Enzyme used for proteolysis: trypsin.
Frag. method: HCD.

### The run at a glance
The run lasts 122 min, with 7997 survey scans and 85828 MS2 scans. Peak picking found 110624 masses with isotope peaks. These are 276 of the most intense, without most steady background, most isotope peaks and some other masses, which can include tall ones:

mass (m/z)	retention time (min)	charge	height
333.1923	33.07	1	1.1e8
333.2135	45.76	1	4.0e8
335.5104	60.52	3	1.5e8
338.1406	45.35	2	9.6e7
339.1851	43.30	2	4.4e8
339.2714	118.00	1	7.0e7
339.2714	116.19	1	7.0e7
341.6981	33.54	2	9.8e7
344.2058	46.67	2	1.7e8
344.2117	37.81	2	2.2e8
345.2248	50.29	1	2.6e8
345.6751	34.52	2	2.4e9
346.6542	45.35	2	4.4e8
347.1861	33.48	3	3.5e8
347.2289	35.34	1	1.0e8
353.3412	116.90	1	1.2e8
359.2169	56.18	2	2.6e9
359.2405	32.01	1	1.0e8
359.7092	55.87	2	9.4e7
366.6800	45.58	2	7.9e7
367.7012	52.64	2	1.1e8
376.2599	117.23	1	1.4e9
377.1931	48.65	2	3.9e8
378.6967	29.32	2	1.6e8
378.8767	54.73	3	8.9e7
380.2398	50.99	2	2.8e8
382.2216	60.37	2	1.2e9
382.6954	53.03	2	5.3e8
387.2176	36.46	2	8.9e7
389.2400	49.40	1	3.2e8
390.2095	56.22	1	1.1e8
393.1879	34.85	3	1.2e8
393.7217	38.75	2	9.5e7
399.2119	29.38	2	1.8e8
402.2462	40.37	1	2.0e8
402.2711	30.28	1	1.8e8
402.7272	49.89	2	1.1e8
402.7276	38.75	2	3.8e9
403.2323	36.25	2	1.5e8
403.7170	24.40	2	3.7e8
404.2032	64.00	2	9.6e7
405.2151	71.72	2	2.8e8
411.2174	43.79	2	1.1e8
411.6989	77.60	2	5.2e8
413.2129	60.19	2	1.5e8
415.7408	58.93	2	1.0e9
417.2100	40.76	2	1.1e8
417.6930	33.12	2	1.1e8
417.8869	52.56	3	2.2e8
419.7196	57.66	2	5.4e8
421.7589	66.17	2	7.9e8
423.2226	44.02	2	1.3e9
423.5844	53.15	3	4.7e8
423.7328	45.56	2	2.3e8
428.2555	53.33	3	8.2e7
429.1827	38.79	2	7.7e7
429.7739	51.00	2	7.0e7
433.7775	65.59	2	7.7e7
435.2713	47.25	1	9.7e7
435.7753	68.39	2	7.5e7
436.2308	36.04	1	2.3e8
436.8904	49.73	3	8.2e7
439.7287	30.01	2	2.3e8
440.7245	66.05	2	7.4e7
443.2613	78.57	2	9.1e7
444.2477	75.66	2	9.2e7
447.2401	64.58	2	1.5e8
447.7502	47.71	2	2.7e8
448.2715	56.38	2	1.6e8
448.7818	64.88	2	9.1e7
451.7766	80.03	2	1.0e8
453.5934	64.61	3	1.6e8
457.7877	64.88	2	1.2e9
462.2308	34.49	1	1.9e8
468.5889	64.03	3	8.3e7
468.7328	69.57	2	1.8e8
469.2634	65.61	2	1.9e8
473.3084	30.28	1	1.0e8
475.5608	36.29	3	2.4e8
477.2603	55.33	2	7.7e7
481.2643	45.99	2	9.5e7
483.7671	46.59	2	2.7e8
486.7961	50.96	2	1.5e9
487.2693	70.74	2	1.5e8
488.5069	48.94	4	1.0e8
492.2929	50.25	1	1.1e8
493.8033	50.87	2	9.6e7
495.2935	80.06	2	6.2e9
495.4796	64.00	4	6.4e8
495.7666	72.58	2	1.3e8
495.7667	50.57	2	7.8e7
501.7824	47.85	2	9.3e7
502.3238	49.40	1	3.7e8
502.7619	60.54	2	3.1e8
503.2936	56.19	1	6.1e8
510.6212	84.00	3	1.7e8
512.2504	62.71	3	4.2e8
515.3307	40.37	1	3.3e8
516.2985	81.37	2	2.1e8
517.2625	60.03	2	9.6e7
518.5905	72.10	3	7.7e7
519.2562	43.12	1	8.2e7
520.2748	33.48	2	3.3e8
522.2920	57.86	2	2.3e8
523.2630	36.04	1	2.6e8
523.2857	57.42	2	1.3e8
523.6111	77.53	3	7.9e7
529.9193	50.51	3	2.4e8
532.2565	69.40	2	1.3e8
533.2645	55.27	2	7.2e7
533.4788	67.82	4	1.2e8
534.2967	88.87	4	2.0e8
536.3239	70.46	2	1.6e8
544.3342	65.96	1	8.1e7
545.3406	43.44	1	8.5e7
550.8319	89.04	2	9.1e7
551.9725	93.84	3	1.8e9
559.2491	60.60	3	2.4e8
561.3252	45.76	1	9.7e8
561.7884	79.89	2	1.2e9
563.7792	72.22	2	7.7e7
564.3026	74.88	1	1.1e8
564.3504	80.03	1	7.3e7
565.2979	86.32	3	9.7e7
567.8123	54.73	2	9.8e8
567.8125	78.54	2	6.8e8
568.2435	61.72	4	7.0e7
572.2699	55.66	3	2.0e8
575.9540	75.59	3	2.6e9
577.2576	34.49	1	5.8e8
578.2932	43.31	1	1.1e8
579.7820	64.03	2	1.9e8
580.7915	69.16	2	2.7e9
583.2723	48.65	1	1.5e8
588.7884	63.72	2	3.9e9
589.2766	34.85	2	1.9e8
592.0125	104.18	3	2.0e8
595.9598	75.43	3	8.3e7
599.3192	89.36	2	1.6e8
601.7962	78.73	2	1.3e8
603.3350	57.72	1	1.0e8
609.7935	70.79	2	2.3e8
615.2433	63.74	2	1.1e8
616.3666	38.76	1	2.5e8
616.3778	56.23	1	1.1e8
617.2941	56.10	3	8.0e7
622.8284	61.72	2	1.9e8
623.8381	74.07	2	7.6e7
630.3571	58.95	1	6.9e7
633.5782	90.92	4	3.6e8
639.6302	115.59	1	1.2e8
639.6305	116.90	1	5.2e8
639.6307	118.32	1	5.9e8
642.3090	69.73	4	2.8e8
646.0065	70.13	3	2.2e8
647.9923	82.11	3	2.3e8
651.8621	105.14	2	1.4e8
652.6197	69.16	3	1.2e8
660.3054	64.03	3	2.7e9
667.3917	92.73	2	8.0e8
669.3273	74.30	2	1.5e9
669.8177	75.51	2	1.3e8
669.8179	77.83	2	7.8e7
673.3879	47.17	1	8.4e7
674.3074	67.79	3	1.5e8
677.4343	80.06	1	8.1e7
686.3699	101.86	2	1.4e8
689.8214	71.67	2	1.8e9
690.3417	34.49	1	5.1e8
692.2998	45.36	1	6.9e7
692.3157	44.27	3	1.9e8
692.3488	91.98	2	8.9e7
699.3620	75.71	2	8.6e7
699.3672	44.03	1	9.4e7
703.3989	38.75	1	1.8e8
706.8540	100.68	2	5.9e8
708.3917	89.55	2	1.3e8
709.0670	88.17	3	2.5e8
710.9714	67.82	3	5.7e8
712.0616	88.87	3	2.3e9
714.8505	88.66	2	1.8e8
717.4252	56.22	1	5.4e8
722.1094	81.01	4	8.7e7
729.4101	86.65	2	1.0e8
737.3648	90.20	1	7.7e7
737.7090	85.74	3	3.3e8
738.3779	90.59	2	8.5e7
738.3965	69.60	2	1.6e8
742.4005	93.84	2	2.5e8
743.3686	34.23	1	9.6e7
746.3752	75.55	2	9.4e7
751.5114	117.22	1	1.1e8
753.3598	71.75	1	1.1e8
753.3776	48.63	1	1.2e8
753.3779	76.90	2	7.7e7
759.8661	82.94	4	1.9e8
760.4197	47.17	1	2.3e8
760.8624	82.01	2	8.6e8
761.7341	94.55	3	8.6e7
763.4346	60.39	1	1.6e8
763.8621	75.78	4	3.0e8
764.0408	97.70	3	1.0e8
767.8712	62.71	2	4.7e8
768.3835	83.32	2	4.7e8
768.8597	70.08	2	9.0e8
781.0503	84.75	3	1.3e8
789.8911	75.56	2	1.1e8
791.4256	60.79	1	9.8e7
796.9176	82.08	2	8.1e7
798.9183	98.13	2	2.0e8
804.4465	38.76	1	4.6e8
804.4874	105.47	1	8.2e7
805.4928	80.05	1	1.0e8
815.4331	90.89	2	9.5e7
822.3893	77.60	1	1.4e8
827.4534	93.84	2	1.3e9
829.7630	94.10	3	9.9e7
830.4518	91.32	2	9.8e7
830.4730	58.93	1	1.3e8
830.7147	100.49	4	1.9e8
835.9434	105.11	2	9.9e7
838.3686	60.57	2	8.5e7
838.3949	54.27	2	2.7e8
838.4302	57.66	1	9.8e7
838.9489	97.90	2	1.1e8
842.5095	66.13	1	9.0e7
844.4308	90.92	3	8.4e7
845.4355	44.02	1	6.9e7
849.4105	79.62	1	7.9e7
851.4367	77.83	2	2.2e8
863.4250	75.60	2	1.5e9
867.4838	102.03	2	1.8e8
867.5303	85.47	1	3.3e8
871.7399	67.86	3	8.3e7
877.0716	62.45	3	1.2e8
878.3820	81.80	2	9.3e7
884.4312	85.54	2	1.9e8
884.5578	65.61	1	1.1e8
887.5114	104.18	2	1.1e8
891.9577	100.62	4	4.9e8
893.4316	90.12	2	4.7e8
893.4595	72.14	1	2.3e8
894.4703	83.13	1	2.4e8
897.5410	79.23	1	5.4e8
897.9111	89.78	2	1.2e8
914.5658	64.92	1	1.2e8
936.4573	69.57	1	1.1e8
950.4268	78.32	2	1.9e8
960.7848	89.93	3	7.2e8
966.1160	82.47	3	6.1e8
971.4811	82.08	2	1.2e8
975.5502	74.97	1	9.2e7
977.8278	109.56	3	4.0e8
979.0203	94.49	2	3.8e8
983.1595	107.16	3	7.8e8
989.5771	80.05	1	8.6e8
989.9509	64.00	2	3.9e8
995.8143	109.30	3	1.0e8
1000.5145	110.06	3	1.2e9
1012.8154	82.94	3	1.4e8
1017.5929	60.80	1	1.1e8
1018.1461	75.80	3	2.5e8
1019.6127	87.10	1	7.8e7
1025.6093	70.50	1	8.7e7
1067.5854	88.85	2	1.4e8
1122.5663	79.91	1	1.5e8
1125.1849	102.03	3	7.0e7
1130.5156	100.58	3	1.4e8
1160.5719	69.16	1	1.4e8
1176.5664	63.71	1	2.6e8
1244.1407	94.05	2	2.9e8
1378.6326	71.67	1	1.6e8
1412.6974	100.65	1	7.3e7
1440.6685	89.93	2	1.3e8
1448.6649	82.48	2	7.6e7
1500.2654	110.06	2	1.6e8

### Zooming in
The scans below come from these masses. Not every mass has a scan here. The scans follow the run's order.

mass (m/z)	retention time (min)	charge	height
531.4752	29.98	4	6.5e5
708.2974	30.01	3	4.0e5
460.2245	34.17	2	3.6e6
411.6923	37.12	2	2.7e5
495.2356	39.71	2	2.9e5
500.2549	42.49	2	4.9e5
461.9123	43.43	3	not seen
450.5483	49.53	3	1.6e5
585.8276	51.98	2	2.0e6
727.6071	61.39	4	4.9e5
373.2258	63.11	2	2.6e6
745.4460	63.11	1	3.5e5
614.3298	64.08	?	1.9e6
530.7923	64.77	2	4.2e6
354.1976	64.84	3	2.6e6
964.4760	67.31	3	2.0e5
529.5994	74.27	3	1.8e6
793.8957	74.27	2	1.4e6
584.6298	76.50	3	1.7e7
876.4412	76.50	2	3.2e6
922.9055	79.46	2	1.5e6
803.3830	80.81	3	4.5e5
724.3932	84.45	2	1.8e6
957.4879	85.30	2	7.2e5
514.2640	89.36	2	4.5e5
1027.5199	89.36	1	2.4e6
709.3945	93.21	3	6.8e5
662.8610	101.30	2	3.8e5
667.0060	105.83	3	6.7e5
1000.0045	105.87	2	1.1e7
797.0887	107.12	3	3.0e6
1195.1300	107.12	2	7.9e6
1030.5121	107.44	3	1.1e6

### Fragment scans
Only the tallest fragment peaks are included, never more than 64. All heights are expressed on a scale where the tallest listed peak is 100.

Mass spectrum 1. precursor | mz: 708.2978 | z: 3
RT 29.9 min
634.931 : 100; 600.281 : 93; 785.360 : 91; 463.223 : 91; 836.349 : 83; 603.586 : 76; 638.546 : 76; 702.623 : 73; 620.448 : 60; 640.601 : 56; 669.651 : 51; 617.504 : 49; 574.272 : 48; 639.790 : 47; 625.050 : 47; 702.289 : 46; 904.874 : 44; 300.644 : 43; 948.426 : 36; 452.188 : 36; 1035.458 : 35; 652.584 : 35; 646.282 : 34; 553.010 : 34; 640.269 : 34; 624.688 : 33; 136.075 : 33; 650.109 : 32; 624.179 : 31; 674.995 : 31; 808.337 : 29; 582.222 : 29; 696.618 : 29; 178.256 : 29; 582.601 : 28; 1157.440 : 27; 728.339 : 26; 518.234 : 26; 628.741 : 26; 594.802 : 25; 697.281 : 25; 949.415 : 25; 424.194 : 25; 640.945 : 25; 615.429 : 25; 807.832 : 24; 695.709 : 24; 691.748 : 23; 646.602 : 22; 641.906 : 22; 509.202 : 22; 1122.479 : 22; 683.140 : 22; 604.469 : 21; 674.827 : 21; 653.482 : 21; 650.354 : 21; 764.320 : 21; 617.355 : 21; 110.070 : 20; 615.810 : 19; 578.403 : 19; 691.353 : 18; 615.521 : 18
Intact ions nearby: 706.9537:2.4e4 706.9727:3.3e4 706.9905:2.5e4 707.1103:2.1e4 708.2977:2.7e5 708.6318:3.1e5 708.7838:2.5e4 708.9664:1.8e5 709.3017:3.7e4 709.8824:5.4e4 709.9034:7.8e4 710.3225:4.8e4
Suggested sequence: GEQHGSSSGSSSSYGQHGSGSR
Chance of being right: 99%
Fragment annotation:
600.281	y6
785.360	y8
463.223	y5
836.349	y18^2
603.586	y19^3
702.623	precursor-NH3^3
702.289	precursor-H2O^3
904.874	y19^2
300.644	y6^2
948.426	y9
452.188	b4
1035.458	y10
640.269	y13-NH3^2
136.075	imm. Y
808.337	y17^2 isotope
1157.440	b13-H2O
728.339	y7
518.234	y10^2
424.194	a4
807.832	y17^2
509.202	b5
1122.479	y11
764.320	y16^2
110.070	imm. H

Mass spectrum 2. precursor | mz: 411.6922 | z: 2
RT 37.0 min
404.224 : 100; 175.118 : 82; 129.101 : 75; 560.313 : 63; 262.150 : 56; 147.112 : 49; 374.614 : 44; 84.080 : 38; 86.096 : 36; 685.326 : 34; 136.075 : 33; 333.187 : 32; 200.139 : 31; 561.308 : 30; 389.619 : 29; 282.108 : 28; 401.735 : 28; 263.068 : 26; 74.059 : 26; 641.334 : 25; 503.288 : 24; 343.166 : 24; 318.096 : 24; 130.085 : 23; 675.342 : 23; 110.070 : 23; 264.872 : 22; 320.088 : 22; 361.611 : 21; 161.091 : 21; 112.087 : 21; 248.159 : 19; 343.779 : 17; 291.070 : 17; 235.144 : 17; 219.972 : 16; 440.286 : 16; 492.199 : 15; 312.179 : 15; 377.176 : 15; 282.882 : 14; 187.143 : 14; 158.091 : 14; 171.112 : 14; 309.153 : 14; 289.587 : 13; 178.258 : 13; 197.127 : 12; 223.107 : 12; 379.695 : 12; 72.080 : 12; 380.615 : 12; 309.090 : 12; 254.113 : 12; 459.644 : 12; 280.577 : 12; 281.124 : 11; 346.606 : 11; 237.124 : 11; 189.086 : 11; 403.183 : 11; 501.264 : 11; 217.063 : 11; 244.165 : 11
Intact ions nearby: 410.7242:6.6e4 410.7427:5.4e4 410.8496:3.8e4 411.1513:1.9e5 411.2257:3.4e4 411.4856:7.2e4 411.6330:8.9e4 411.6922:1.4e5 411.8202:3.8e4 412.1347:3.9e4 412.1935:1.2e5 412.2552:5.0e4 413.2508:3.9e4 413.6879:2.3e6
Suggested sequence: M[Oxidation]DGVASAR
Chance of being right: 99%
Fragment annotation:
404.224	y4
175.118	y1
560.313	y6
333.187	y3
263.068	b2
503.288	y5
675.342	y7
320.088	b3
112.087	imm. R-NH3
158.091	y1-NH3
72.080	imm. V
403.183	precursor-NH3^2

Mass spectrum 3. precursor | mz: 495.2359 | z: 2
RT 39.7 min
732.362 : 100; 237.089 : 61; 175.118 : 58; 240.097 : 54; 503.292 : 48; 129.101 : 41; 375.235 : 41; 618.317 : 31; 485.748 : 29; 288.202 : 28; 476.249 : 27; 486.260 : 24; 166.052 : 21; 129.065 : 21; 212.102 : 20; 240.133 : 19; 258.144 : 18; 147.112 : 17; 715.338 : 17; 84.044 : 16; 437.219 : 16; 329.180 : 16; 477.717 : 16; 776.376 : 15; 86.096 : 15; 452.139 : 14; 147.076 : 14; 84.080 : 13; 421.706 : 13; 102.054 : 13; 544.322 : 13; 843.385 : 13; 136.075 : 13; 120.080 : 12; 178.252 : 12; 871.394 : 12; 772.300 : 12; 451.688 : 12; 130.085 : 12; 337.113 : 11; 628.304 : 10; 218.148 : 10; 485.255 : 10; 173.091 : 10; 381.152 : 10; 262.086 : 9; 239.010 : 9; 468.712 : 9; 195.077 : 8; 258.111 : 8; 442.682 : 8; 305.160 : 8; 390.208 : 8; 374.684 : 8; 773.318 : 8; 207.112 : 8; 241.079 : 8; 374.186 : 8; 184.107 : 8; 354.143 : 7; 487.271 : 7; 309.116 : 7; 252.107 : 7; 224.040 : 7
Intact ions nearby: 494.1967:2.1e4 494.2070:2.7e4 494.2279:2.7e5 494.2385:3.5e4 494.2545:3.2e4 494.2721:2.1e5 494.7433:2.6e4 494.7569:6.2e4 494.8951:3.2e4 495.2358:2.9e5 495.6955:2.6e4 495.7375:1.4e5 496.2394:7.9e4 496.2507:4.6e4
Suggested sequence: EQNDQSLR
Chance of being right: 99%
Fragment annotation:
732.362	y6
175.118	y1
240.097	b2-H2O
503.292	y4
375.235	y3
618.317	y5
288.202	y2
486.260	y4-NH3
715.338	y6-NH3
84.044	imm. E-H2O
329.180	internal QSL
86.096	imm. L/I
421.706	y7-H2O^2
102.054	a1
843.385	y7-NH3
258.111	b2
241.079	b2-NH3
354.143	b3-H2O

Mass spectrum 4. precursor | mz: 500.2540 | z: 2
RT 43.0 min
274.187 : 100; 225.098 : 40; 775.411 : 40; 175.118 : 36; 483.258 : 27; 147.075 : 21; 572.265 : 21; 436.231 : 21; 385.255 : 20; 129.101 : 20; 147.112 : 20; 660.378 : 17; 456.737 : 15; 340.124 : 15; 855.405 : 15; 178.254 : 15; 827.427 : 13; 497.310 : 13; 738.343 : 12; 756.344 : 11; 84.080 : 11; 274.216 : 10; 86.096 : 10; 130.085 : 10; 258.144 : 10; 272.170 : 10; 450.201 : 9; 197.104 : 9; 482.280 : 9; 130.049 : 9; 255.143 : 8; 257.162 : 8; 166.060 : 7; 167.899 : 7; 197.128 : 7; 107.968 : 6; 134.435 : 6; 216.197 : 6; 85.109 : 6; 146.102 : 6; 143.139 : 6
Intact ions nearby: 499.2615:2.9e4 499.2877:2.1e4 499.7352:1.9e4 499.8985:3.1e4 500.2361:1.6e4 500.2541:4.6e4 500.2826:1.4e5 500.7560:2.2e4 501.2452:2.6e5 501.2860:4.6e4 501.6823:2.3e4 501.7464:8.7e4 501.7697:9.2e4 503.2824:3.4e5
Suggested sequence: SHDYPRPK
Chance of being right: 99%
Fragment annotation:
225.098	b2
775.411	y6
129.101	y1-H2O
147.112	y1
660.378	y5
456.737	y7^2
340.124	b3
497.310	y4
738.343	b6-H2O
756.344	b6
84.080	imm. K-NH3
130.085	y1-NH3
197.104	a2

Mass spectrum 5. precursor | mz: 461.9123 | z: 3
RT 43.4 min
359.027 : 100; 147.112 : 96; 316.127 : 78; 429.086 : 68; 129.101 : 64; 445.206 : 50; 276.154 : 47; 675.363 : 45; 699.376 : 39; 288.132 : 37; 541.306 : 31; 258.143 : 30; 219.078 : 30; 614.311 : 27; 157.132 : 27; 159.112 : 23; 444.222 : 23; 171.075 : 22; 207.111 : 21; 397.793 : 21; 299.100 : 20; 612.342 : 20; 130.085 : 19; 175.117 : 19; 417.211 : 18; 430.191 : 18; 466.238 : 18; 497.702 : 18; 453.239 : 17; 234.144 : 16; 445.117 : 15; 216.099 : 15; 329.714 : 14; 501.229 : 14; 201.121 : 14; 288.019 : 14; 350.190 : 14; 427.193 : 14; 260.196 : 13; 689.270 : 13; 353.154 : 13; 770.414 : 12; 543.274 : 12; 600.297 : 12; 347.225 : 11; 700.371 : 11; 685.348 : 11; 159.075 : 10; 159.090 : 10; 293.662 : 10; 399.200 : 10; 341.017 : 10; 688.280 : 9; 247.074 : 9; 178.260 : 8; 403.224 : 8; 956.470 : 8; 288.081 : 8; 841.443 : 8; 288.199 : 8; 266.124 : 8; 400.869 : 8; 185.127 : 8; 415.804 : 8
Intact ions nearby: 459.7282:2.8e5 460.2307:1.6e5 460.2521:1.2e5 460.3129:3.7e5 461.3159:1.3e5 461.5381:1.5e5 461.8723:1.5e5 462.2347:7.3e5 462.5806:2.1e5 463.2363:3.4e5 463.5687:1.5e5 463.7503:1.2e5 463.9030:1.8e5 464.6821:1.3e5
Suggested sequence: ALKN[Deamidated]DAASAGHISK
Chance of being right: 98%
Fragment annotation:
147.112	y1
129.101	y1-H2O
699.376	y7
541.306	y5
614.311	b6
157.132	a2
612.342	y6
130.085	y1-NH3
430.191	internal KN[Deamidated]DA
234.144	y2
350.190	y7^2
353.154	internal SAGH
770.414	y8
543.274	b5
600.297	y12^2
347.225	y3
685.348	b7
956.470	y10
841.443	y9
266.124	internal AGH
185.127	b2

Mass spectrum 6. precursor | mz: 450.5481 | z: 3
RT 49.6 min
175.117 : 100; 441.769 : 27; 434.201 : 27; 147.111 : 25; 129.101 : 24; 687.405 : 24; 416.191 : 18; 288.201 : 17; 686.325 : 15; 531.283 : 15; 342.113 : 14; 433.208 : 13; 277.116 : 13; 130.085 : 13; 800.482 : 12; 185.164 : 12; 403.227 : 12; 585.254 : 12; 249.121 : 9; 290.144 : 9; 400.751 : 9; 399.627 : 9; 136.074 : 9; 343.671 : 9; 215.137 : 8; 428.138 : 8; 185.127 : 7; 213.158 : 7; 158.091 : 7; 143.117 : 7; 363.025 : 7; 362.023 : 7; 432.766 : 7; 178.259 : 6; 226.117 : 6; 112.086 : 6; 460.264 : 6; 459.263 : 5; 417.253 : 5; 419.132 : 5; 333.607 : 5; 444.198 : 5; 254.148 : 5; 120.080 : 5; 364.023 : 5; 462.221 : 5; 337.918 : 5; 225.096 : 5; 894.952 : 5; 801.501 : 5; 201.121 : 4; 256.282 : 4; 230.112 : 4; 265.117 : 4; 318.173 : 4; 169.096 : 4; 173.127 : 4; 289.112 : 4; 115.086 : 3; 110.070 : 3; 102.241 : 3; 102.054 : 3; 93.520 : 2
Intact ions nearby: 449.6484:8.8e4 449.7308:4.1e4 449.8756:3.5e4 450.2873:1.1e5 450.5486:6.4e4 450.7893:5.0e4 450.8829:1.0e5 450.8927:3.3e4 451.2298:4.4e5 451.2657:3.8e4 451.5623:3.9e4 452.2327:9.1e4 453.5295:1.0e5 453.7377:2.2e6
Suggested sequence: KAMMNNEQIDR
Chance of being right: 99%
Fragment annotation:
175.117	y1
531.283	y4
403.227	y3
290.144	y2
158.091	y1-NH3
112.086	imm. R-NH3
462.221	b4
102.054	imm. E

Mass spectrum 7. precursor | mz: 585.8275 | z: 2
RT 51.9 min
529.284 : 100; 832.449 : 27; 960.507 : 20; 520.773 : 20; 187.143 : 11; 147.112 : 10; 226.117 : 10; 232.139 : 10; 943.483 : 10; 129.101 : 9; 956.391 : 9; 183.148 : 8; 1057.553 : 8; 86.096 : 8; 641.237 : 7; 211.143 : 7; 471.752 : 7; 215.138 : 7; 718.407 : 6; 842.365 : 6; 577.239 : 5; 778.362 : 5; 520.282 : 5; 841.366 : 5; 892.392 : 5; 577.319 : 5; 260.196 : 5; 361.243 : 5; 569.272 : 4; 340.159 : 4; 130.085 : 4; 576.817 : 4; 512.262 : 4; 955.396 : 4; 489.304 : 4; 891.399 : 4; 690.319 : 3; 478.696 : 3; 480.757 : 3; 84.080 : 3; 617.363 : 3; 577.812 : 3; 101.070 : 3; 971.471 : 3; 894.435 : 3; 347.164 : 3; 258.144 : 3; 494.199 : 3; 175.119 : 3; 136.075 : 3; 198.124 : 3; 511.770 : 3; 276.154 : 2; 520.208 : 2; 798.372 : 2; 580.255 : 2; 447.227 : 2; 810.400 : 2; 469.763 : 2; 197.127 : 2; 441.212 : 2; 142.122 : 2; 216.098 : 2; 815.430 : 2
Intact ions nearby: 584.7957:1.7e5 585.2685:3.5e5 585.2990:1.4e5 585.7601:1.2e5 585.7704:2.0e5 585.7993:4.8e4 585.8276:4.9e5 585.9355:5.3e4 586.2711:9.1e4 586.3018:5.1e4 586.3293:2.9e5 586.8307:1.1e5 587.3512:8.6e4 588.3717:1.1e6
Suggested sequence: LPQNTQQTLK
Chance of being right: 99%
Fragment annotation:
529.284	y9^2
832.449	y7
960.507	y8
520.773	y9-NH3^2
187.143	internal TL-CO
147.112	y1
226.117	internal PQ
943.483	y8-NH3
129.101	y1-H2O
183.148	a2
1057.553	y9
86.096	imm. L/I
211.143	b2
471.752	y8-H2O^2
215.138	internal TL
718.407	y6
520.282	y9-H2O^2
577.319	precursor-H2O^2 isotope
260.196	y2
361.243	y3
340.159	internal PQN
130.085	y1-NH3
576.817	precursor-H2O^2
489.304	y4
480.757	y8^2
84.080	imm. K-NH3
617.363	y5
101.070	imm. Q
894.435	b8-NH3
198.124	internal PQ-CO
810.400	b7
197.127	internal TL-H2O
216.098	internal NT
815.430	y7-NH3

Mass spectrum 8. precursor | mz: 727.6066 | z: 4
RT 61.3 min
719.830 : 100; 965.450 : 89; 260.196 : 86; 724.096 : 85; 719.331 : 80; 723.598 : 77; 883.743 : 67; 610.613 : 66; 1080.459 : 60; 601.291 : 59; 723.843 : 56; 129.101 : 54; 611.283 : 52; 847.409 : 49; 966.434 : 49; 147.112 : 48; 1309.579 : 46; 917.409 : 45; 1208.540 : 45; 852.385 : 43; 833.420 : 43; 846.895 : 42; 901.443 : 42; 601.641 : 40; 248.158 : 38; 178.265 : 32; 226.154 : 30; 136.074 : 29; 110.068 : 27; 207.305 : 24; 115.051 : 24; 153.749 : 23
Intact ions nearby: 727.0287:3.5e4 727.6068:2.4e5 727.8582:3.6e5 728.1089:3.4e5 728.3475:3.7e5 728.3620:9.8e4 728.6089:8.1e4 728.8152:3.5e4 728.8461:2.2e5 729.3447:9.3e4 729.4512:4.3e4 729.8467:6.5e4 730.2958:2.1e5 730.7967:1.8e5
Suggested sequence: KPTNTLQGTNHAYHEHILNTDM[Oxidation]DLK
Chance of being right: 90%
Fragment annotation:
965.450	y8
260.196	y2
129.101	y1-H2O
147.112	y1
852.385	y7
846.895	b15^2
226.154	b2
136.074	imm. Y
110.068	imm. H

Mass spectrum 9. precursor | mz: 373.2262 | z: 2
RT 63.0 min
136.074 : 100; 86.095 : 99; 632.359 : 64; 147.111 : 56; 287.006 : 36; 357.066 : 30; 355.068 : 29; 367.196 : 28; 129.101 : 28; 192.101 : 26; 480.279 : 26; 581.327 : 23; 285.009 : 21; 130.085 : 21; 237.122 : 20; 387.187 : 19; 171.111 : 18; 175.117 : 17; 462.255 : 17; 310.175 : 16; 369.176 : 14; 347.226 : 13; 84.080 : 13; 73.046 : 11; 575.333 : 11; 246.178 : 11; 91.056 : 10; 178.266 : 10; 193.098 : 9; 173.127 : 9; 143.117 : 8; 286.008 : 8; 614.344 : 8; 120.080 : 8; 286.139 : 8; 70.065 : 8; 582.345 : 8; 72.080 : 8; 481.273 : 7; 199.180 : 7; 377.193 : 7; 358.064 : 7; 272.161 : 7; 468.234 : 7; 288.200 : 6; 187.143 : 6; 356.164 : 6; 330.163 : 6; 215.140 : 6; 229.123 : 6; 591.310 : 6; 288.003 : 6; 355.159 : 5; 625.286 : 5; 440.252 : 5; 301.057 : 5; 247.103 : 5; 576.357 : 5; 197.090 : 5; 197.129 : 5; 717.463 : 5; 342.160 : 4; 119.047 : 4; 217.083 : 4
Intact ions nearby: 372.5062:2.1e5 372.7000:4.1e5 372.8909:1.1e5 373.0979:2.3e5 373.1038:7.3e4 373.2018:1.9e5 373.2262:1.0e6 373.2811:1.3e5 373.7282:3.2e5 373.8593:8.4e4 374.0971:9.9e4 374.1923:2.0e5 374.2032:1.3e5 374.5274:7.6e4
Suggested sequence: LGIDTVK
Chance of being right: 99%
Fragment annotation:
86.095	imm. L/I
632.359	y6
147.111	y1
129.101	y1-H2O
581.327	b6-H2O
130.085	y1-NH3
171.111	b2
462.255	y4
347.226	y3
84.080	imm. K-NH3
575.333	y5
246.178	y2
143.117	a2
614.344	y6-H2O
286.139	internal GID
72.080	imm. V
330.163	internal IDT

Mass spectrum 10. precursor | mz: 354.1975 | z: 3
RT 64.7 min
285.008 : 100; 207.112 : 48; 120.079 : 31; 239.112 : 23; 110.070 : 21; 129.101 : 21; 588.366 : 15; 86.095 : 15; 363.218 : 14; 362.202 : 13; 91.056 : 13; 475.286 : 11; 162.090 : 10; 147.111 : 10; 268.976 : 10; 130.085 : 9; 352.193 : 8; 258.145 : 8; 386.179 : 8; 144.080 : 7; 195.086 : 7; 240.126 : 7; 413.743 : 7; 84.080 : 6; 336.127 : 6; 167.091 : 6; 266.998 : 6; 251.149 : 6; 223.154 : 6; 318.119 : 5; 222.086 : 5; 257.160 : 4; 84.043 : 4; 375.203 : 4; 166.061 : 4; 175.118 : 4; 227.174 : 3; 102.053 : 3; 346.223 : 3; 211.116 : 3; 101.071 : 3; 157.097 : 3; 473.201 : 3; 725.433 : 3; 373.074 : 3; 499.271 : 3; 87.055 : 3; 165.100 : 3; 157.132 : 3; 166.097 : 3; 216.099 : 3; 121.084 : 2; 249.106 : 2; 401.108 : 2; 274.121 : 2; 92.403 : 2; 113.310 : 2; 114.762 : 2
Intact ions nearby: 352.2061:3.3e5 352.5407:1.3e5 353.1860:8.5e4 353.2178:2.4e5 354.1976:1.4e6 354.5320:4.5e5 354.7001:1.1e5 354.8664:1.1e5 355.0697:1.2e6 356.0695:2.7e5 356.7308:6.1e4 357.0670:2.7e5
Suggested sequence: SFTHILSQK
Chance of being right: 99%
Fragment annotation:
207.112	a2
120.079	imm. F
110.070	imm. H
129.101	y1-H2O
588.366	y5
86.095	imm. L/I
363.218	y6^2
362.202	y3
475.286	y4
147.111	y1
130.085	y1-NH3
258.145	y2-NH3
386.179	internal FTH
413.743	y7^2
84.080	imm. K-NH3
257.160	y2-H2O
84.043	imm. Q-NH3
101.071	imm. Q
725.433	y6
121.084	imm. F isotope

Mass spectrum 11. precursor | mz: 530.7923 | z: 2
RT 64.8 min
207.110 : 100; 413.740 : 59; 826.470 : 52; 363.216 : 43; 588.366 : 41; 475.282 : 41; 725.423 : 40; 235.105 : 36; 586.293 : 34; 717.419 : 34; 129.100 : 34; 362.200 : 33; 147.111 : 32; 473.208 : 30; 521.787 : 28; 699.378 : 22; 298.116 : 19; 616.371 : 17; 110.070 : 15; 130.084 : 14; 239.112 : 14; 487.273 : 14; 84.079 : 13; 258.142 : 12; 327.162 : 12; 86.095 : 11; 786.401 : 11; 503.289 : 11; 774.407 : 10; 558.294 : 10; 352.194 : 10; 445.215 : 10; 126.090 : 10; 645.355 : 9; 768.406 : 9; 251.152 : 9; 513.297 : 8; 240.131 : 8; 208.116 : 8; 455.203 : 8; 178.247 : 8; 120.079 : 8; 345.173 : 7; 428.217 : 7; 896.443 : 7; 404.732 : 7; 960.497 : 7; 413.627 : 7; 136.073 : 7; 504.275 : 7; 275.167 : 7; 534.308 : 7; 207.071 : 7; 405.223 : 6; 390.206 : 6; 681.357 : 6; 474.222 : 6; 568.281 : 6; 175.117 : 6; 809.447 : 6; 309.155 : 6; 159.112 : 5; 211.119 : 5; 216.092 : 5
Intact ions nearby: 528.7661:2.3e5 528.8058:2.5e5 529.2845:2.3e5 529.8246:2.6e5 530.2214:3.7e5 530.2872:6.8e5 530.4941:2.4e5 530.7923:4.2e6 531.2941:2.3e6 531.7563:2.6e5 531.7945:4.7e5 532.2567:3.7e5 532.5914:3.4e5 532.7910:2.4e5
The same neutral mass as scan 10, at another charge and at about the same time. Shared peaks include scan 10's y1, y3, y4, y5, y6, y6^2 and y7^2.
Suggested sequence: SFTHILSQK
Chance of being right: 99%
Fragment annotation:
207.110	a2
413.740	y7^2
826.470	y7
363.216	y6^2
588.366	y5
475.282	y4
725.423	y6
235.105	b2
586.293	b5
129.100	y1-H2O
362.200	y3
147.111	y1
473.208	b4
521.787	precursor-H2O^2
699.378	b6
110.070	imm. H
130.084	y1-NH3
239.112	internal TH
487.273	y8^2
84.079	imm. K-NH3
258.142	y2-NH3
86.095	imm. L/I
786.401	b7
558.294	a5
352.194	internal THI
445.215	a4
208.116	a2 isotope
455.203	b4-H2O
120.079	imm. F
345.173	y3-NH3
404.732	y7-H2O^2
275.167	y2
405.223	y7-NH3^2
568.281	b5-H2O
809.447	y7-NH3
211.119	internal TH-CO

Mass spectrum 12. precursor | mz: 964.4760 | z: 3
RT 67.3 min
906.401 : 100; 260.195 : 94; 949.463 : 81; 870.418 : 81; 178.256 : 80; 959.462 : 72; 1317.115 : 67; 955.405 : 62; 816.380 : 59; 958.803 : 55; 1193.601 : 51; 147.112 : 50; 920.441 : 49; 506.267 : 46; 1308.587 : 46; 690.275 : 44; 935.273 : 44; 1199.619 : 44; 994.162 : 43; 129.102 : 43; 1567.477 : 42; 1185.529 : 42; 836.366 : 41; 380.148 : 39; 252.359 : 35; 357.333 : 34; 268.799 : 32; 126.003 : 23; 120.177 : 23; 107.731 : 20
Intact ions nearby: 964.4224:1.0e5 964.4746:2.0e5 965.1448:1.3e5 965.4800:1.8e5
Against scan 8, this peptide measures about 15.99 Da lighter. The peaks in common include scan 8's y1 and y2. Moved by the same mass: scan 8's y8 to 949.463.
Suggested sequence: KPTNTLQGTNHAYHEHILNTDMDLK
Chance of being right: 90%
Fragment annotation:
260.195	y2
949.463	y8
958.803	precursor-NH3^3
1193.601	b21^2
147.112	y1
506.267	y4
1199.619	y10
129.102	y1-H2O
836.366	y7

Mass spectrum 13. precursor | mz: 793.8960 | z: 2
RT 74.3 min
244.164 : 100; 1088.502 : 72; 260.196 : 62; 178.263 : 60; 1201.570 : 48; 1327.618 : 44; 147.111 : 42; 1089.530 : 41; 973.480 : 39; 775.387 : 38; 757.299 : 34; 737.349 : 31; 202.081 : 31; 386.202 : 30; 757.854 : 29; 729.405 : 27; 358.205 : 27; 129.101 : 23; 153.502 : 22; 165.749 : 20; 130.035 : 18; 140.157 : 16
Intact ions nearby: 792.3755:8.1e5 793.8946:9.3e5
Suggested sequence: ISNALDGSHSVMDLK
Chance of being right: 90%
Fragment annotation:
1088.502	y10
260.196	y2
1201.570	y11
1327.618	b13
147.111	y1
973.480	y9
737.349	y14^2
202.081	internal SN
386.202	b4
358.205	a4
129.101	y1-H2O

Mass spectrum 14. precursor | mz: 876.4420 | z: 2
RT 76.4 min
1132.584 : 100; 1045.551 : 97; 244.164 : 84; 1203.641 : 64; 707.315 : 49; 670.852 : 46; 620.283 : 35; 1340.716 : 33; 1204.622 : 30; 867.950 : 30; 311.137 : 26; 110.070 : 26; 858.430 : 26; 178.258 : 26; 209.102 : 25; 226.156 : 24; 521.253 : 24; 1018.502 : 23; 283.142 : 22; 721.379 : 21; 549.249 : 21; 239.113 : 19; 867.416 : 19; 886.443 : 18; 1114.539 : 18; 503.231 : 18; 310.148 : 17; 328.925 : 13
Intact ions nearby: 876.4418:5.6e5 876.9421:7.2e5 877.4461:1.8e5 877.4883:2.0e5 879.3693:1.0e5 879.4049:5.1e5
Suggested sequence: YFTHASPTLFNAGTPK
Chance of being right: 90%
Fragment annotation:
1132.584	y11
1045.551	y10
244.164	y2
1203.641	y12
707.315	b6
670.852	y13^2
620.283	b5
1340.716	y13
311.137	b2
110.070	imm. H
209.102	internal HA
226.156	y2-H2O
521.253	a4
1018.502	b9
283.142	a2
721.379	y14^2
549.249	b4
239.113	internal TH
310.148	internal THA

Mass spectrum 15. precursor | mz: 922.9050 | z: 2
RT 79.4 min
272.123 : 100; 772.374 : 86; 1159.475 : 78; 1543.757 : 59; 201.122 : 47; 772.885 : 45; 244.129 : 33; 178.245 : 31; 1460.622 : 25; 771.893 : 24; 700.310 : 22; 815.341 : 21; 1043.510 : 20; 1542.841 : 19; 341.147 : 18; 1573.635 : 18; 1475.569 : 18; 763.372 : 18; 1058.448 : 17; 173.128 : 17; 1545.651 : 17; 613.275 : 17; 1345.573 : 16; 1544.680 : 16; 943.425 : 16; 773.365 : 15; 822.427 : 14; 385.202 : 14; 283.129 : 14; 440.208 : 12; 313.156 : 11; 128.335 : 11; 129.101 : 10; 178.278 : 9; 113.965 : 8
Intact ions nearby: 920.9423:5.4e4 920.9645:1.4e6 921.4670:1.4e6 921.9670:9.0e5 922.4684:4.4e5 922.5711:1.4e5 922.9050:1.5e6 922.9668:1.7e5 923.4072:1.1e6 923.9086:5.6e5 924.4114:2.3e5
Suggested sequence: DGVLDSVTDQDSKDSTY
Chance of being right: 99%
Fragment annotation:
272.123	b3
1159.475	y10
201.122	internal VT
244.129	a3
1460.622	y13
700.310	y6
815.341	y7
1058.448	y9
173.128	internal VT-CO
1545.651	b15-NH3
613.275	y5
1345.573	y12
1544.680	b15-H2O
385.202	b4
283.129	y2

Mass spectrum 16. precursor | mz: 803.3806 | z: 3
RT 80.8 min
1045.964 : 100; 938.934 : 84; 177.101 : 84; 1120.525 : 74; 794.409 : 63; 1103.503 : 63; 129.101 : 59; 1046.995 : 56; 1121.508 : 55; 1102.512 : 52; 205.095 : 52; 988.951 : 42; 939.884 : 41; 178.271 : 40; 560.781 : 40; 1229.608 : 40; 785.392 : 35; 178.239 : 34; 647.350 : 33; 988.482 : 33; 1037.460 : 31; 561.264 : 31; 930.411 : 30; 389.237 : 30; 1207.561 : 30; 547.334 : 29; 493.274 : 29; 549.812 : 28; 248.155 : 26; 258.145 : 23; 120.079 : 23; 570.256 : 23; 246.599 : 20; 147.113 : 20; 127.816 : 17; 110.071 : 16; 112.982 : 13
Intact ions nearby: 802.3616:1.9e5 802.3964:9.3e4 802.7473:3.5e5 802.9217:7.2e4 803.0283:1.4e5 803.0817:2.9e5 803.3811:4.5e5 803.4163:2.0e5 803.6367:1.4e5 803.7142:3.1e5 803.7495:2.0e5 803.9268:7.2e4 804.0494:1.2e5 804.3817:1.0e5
Suggested sequence: GFLDVSEENHEEDYNLKLEK
Chance of being right: 90%
Fragment annotation:
1045.964	y17^2
938.934	y15^2
177.101	a2
129.101	y1-H2O
1102.512	y18^2
205.095	b2
988.482	y16^2
1037.460	y17-NH3^2
930.411	y15-NH3^2
389.237	y3
258.145	y2-H2O
120.079	imm. F
147.113	y1
110.071	imm. H

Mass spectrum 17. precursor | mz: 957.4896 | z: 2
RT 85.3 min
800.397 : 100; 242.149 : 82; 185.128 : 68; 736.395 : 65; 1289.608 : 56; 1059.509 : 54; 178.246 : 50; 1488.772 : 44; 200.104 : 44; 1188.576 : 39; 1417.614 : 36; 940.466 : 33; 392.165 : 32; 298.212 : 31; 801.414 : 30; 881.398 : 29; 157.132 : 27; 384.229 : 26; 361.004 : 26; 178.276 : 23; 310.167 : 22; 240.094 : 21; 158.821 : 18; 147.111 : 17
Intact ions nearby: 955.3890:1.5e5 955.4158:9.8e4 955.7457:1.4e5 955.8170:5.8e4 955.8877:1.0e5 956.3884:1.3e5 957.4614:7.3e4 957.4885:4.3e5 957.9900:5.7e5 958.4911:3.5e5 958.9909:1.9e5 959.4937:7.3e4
Suggested sequence: AILQAQTETGTPFM[Oxidation]VYK
Chance of being right: 90%
Fragment annotation:
800.397	y6
242.149	internal LQ
185.128	b2
736.395	y6-CH4SO
1289.608	y11
1059.509	y9
200.104	internal QA
1188.576	y10
940.466	y8-H2O
392.165	internal PFM[Oxidation]
298.212	b3
157.132	a2
147.111	y1

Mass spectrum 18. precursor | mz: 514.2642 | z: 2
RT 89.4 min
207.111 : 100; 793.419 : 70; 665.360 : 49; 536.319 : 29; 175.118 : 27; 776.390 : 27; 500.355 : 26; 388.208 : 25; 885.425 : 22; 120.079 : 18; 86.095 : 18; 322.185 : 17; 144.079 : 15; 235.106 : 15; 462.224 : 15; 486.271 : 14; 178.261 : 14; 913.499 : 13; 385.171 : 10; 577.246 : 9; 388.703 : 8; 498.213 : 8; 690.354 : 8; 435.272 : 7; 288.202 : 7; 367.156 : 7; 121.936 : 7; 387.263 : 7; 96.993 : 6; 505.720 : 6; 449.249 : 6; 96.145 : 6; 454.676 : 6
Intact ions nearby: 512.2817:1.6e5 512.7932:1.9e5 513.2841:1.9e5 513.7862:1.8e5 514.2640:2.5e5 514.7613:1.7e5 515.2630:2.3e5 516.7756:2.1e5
Suggested sequence: SFQETLFR
Chance of being right: 99%
Fragment annotation:
207.111	a2
793.419	y6
665.360	y5
536.319	y4
175.118	y1
776.390	y6-NH3
388.208	y6-H2O^2
120.079	imm. F
86.095	imm. L/I
322.185	y2
235.106	b2
388.703	y6-NH3^2
435.272	y3

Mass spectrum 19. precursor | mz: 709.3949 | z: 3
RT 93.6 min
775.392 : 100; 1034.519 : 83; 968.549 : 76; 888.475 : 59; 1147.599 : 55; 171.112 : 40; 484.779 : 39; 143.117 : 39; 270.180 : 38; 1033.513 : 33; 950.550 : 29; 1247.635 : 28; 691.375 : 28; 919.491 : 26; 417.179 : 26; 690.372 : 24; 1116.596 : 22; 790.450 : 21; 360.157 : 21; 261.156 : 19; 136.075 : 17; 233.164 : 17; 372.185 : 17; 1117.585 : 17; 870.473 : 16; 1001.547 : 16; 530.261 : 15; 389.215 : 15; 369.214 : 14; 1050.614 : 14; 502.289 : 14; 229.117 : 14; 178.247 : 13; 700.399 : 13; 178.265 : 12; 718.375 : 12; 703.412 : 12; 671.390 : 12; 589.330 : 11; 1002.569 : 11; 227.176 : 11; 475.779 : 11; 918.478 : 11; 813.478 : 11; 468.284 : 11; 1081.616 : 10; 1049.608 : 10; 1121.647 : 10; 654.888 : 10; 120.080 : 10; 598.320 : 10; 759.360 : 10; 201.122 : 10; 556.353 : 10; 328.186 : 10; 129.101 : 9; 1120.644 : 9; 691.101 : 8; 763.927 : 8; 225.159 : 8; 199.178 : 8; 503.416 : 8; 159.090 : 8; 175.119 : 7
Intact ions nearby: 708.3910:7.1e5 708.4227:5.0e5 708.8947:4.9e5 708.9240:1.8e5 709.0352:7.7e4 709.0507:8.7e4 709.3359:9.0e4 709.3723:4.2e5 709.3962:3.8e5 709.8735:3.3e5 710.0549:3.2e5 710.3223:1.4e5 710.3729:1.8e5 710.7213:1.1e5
Suggested sequence: no peptide assigned

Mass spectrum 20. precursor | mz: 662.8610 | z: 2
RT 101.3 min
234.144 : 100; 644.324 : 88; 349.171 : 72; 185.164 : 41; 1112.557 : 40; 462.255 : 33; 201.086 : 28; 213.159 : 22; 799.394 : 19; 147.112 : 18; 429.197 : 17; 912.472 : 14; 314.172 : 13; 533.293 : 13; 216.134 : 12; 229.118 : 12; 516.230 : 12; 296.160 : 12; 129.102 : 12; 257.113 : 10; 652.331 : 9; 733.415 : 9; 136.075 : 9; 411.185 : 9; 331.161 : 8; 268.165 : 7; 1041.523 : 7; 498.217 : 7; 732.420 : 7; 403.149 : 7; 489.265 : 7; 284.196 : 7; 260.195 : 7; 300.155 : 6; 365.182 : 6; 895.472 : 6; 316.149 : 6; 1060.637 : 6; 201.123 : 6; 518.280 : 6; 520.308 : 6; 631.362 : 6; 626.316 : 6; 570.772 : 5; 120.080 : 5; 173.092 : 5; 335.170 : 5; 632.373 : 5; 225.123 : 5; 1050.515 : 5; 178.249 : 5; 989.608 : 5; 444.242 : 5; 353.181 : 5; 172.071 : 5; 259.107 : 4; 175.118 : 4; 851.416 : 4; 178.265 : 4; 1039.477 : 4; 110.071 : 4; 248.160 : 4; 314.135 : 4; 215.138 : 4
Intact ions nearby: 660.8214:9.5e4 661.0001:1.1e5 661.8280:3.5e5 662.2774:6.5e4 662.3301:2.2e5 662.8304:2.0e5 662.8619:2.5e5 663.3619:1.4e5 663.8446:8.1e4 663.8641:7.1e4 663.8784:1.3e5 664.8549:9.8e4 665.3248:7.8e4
Suggested sequence: LVAELFYNLDK
Chance of being right: 99%
Fragment annotation:
185.164	a2
1112.557	y9
213.159	b2
799.394	y6
147.112	y1
912.472	y7
314.172	internal AEL
296.160	internal AEL-H2O
129.102	y1-H2O
652.331	y5
136.075	imm. Y
1041.523	y8
489.265	y4
284.196	b3
300.155	internal VAE
120.080	imm. F

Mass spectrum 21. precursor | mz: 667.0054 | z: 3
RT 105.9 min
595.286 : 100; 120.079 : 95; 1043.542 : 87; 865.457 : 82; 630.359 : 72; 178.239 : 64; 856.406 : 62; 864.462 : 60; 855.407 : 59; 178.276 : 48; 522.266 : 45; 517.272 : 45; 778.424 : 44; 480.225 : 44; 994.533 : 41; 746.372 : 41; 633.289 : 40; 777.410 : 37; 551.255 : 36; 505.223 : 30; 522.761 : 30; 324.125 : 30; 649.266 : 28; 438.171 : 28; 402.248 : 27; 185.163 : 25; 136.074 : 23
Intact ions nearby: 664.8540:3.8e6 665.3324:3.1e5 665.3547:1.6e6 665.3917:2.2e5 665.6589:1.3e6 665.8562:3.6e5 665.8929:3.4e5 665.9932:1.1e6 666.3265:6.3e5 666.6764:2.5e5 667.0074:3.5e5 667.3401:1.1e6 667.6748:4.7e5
Suggested sequence: WEEIVADLPSLLQEDNK
Chance of being right: 90%
Fragment annotation:
1043.542	y9
522.266	y9^2
746.372	y6
633.289	y5
505.223	y4

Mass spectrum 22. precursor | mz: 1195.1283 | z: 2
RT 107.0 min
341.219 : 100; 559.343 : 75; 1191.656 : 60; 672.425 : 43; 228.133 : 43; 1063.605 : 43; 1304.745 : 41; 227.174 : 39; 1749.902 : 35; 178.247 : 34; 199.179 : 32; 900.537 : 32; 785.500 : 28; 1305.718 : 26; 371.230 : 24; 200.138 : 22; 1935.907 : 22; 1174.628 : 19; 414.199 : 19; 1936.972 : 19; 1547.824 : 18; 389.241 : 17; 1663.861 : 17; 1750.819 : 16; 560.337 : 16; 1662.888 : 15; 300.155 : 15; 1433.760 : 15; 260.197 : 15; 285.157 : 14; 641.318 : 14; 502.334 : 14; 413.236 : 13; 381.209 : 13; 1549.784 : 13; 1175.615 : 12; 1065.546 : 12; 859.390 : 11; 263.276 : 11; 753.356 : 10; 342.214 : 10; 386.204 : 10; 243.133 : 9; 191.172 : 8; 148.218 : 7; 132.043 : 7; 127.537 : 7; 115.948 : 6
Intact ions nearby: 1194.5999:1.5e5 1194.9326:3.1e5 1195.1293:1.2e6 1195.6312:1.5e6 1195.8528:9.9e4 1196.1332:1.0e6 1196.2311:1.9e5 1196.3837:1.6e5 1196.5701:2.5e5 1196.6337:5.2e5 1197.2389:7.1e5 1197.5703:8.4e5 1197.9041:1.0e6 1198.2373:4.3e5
Suggested sequence: IINLGESDNEIQYDILGLEIK
Chance of being right: 99%
Fragment annotation:
341.219	b3
559.343	y5
1191.656	y10
672.425	y6
228.133	internal IN
1063.605	y9
1304.745	y11
227.174	b2
1749.902	y15
199.179	a2
900.537	y8
785.500	y7
371.230	y3-H2O
200.138	internal IN-CO
1174.628	y10-NH3
414.199	internal NLGE
1547.824	y13
389.241	y3
1662.888	y14
300.155	internal LGE
260.197	y2
285.157	internal NLG
413.236	internal LGLE
243.133	internal EI

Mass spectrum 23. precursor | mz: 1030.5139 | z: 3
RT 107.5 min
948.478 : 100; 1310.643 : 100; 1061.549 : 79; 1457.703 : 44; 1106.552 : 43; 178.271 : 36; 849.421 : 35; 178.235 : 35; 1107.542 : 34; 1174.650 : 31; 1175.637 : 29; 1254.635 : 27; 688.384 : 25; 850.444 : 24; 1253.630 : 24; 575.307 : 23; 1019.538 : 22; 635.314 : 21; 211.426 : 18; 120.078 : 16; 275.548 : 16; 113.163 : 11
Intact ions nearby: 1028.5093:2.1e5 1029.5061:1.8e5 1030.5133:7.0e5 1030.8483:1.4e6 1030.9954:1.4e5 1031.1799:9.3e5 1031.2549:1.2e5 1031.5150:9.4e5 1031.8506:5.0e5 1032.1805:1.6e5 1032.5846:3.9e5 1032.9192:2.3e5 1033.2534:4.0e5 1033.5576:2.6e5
Suggested sequence: ASHPELDVVLIQGDSAFGFSAMEIETAVR
Chance of being right: 90%
Fragment annotation:
948.478	b9
1310.643	y12
1061.549	b10
1457.703	y13
1106.552	y10
849.421	b8
1174.650	b11
1254.635	y11 isotope
1253.630	y11
575.307	y5
1019.538	y9
635.314	b6

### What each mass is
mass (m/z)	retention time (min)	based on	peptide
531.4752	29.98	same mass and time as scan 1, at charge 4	GEQHGSSSGSSSSYGQHGSGSR
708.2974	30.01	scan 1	GEQHGSSSGSSSSYGQHGSGSR
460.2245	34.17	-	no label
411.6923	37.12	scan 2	M[Oxidation]DGVASAR
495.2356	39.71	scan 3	EQNDQSLR
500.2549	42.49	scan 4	SHDYPRPK
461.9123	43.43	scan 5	ALKN[Deamidated]DAASAGHISK
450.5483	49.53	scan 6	KAMMNNEQIDR
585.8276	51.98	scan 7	LPQNTQQTLK
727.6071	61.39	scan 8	KPTNTLQGTNHAYHEHILNTDM[Oxidation]DLK
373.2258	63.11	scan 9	LGIDTVK
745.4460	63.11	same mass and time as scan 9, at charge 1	LGIDTVK
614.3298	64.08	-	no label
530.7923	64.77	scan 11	SFTHILSQK
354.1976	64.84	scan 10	SFTHILSQK
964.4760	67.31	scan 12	KPTNTLQGTNHAYHEHILNTDMDLK
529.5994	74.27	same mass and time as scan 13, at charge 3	ISNALDGSHSVMDLK
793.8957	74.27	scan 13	ISNALDGSHSVMDLK
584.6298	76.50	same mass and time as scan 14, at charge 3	YFTHASPTLFNAGTPK
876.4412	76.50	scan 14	YFTHASPTLFNAGTPK
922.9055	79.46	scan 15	DGVLDSVTDQDSKDSTY
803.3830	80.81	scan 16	GFLDVSEENHEEDYNLKLEK
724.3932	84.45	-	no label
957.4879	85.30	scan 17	AILQAQTETGTPFM[Oxidation]VYK
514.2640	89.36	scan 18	SFQETLFR
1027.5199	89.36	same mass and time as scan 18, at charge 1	SFQETLFR
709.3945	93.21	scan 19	no label
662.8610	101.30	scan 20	LVAELFYNLDK
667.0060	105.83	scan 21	WEEIVADLPSLLQEDNK
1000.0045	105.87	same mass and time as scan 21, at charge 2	WEEIVADLPSLLQEDNK
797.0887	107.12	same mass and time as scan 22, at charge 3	IINLGESDNEIQYDILGLEIK
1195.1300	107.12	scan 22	IINLGESDNEIQYDILGLEIK
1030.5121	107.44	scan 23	ASHPELDVVLIQGDSAFGFSAMEIETAVR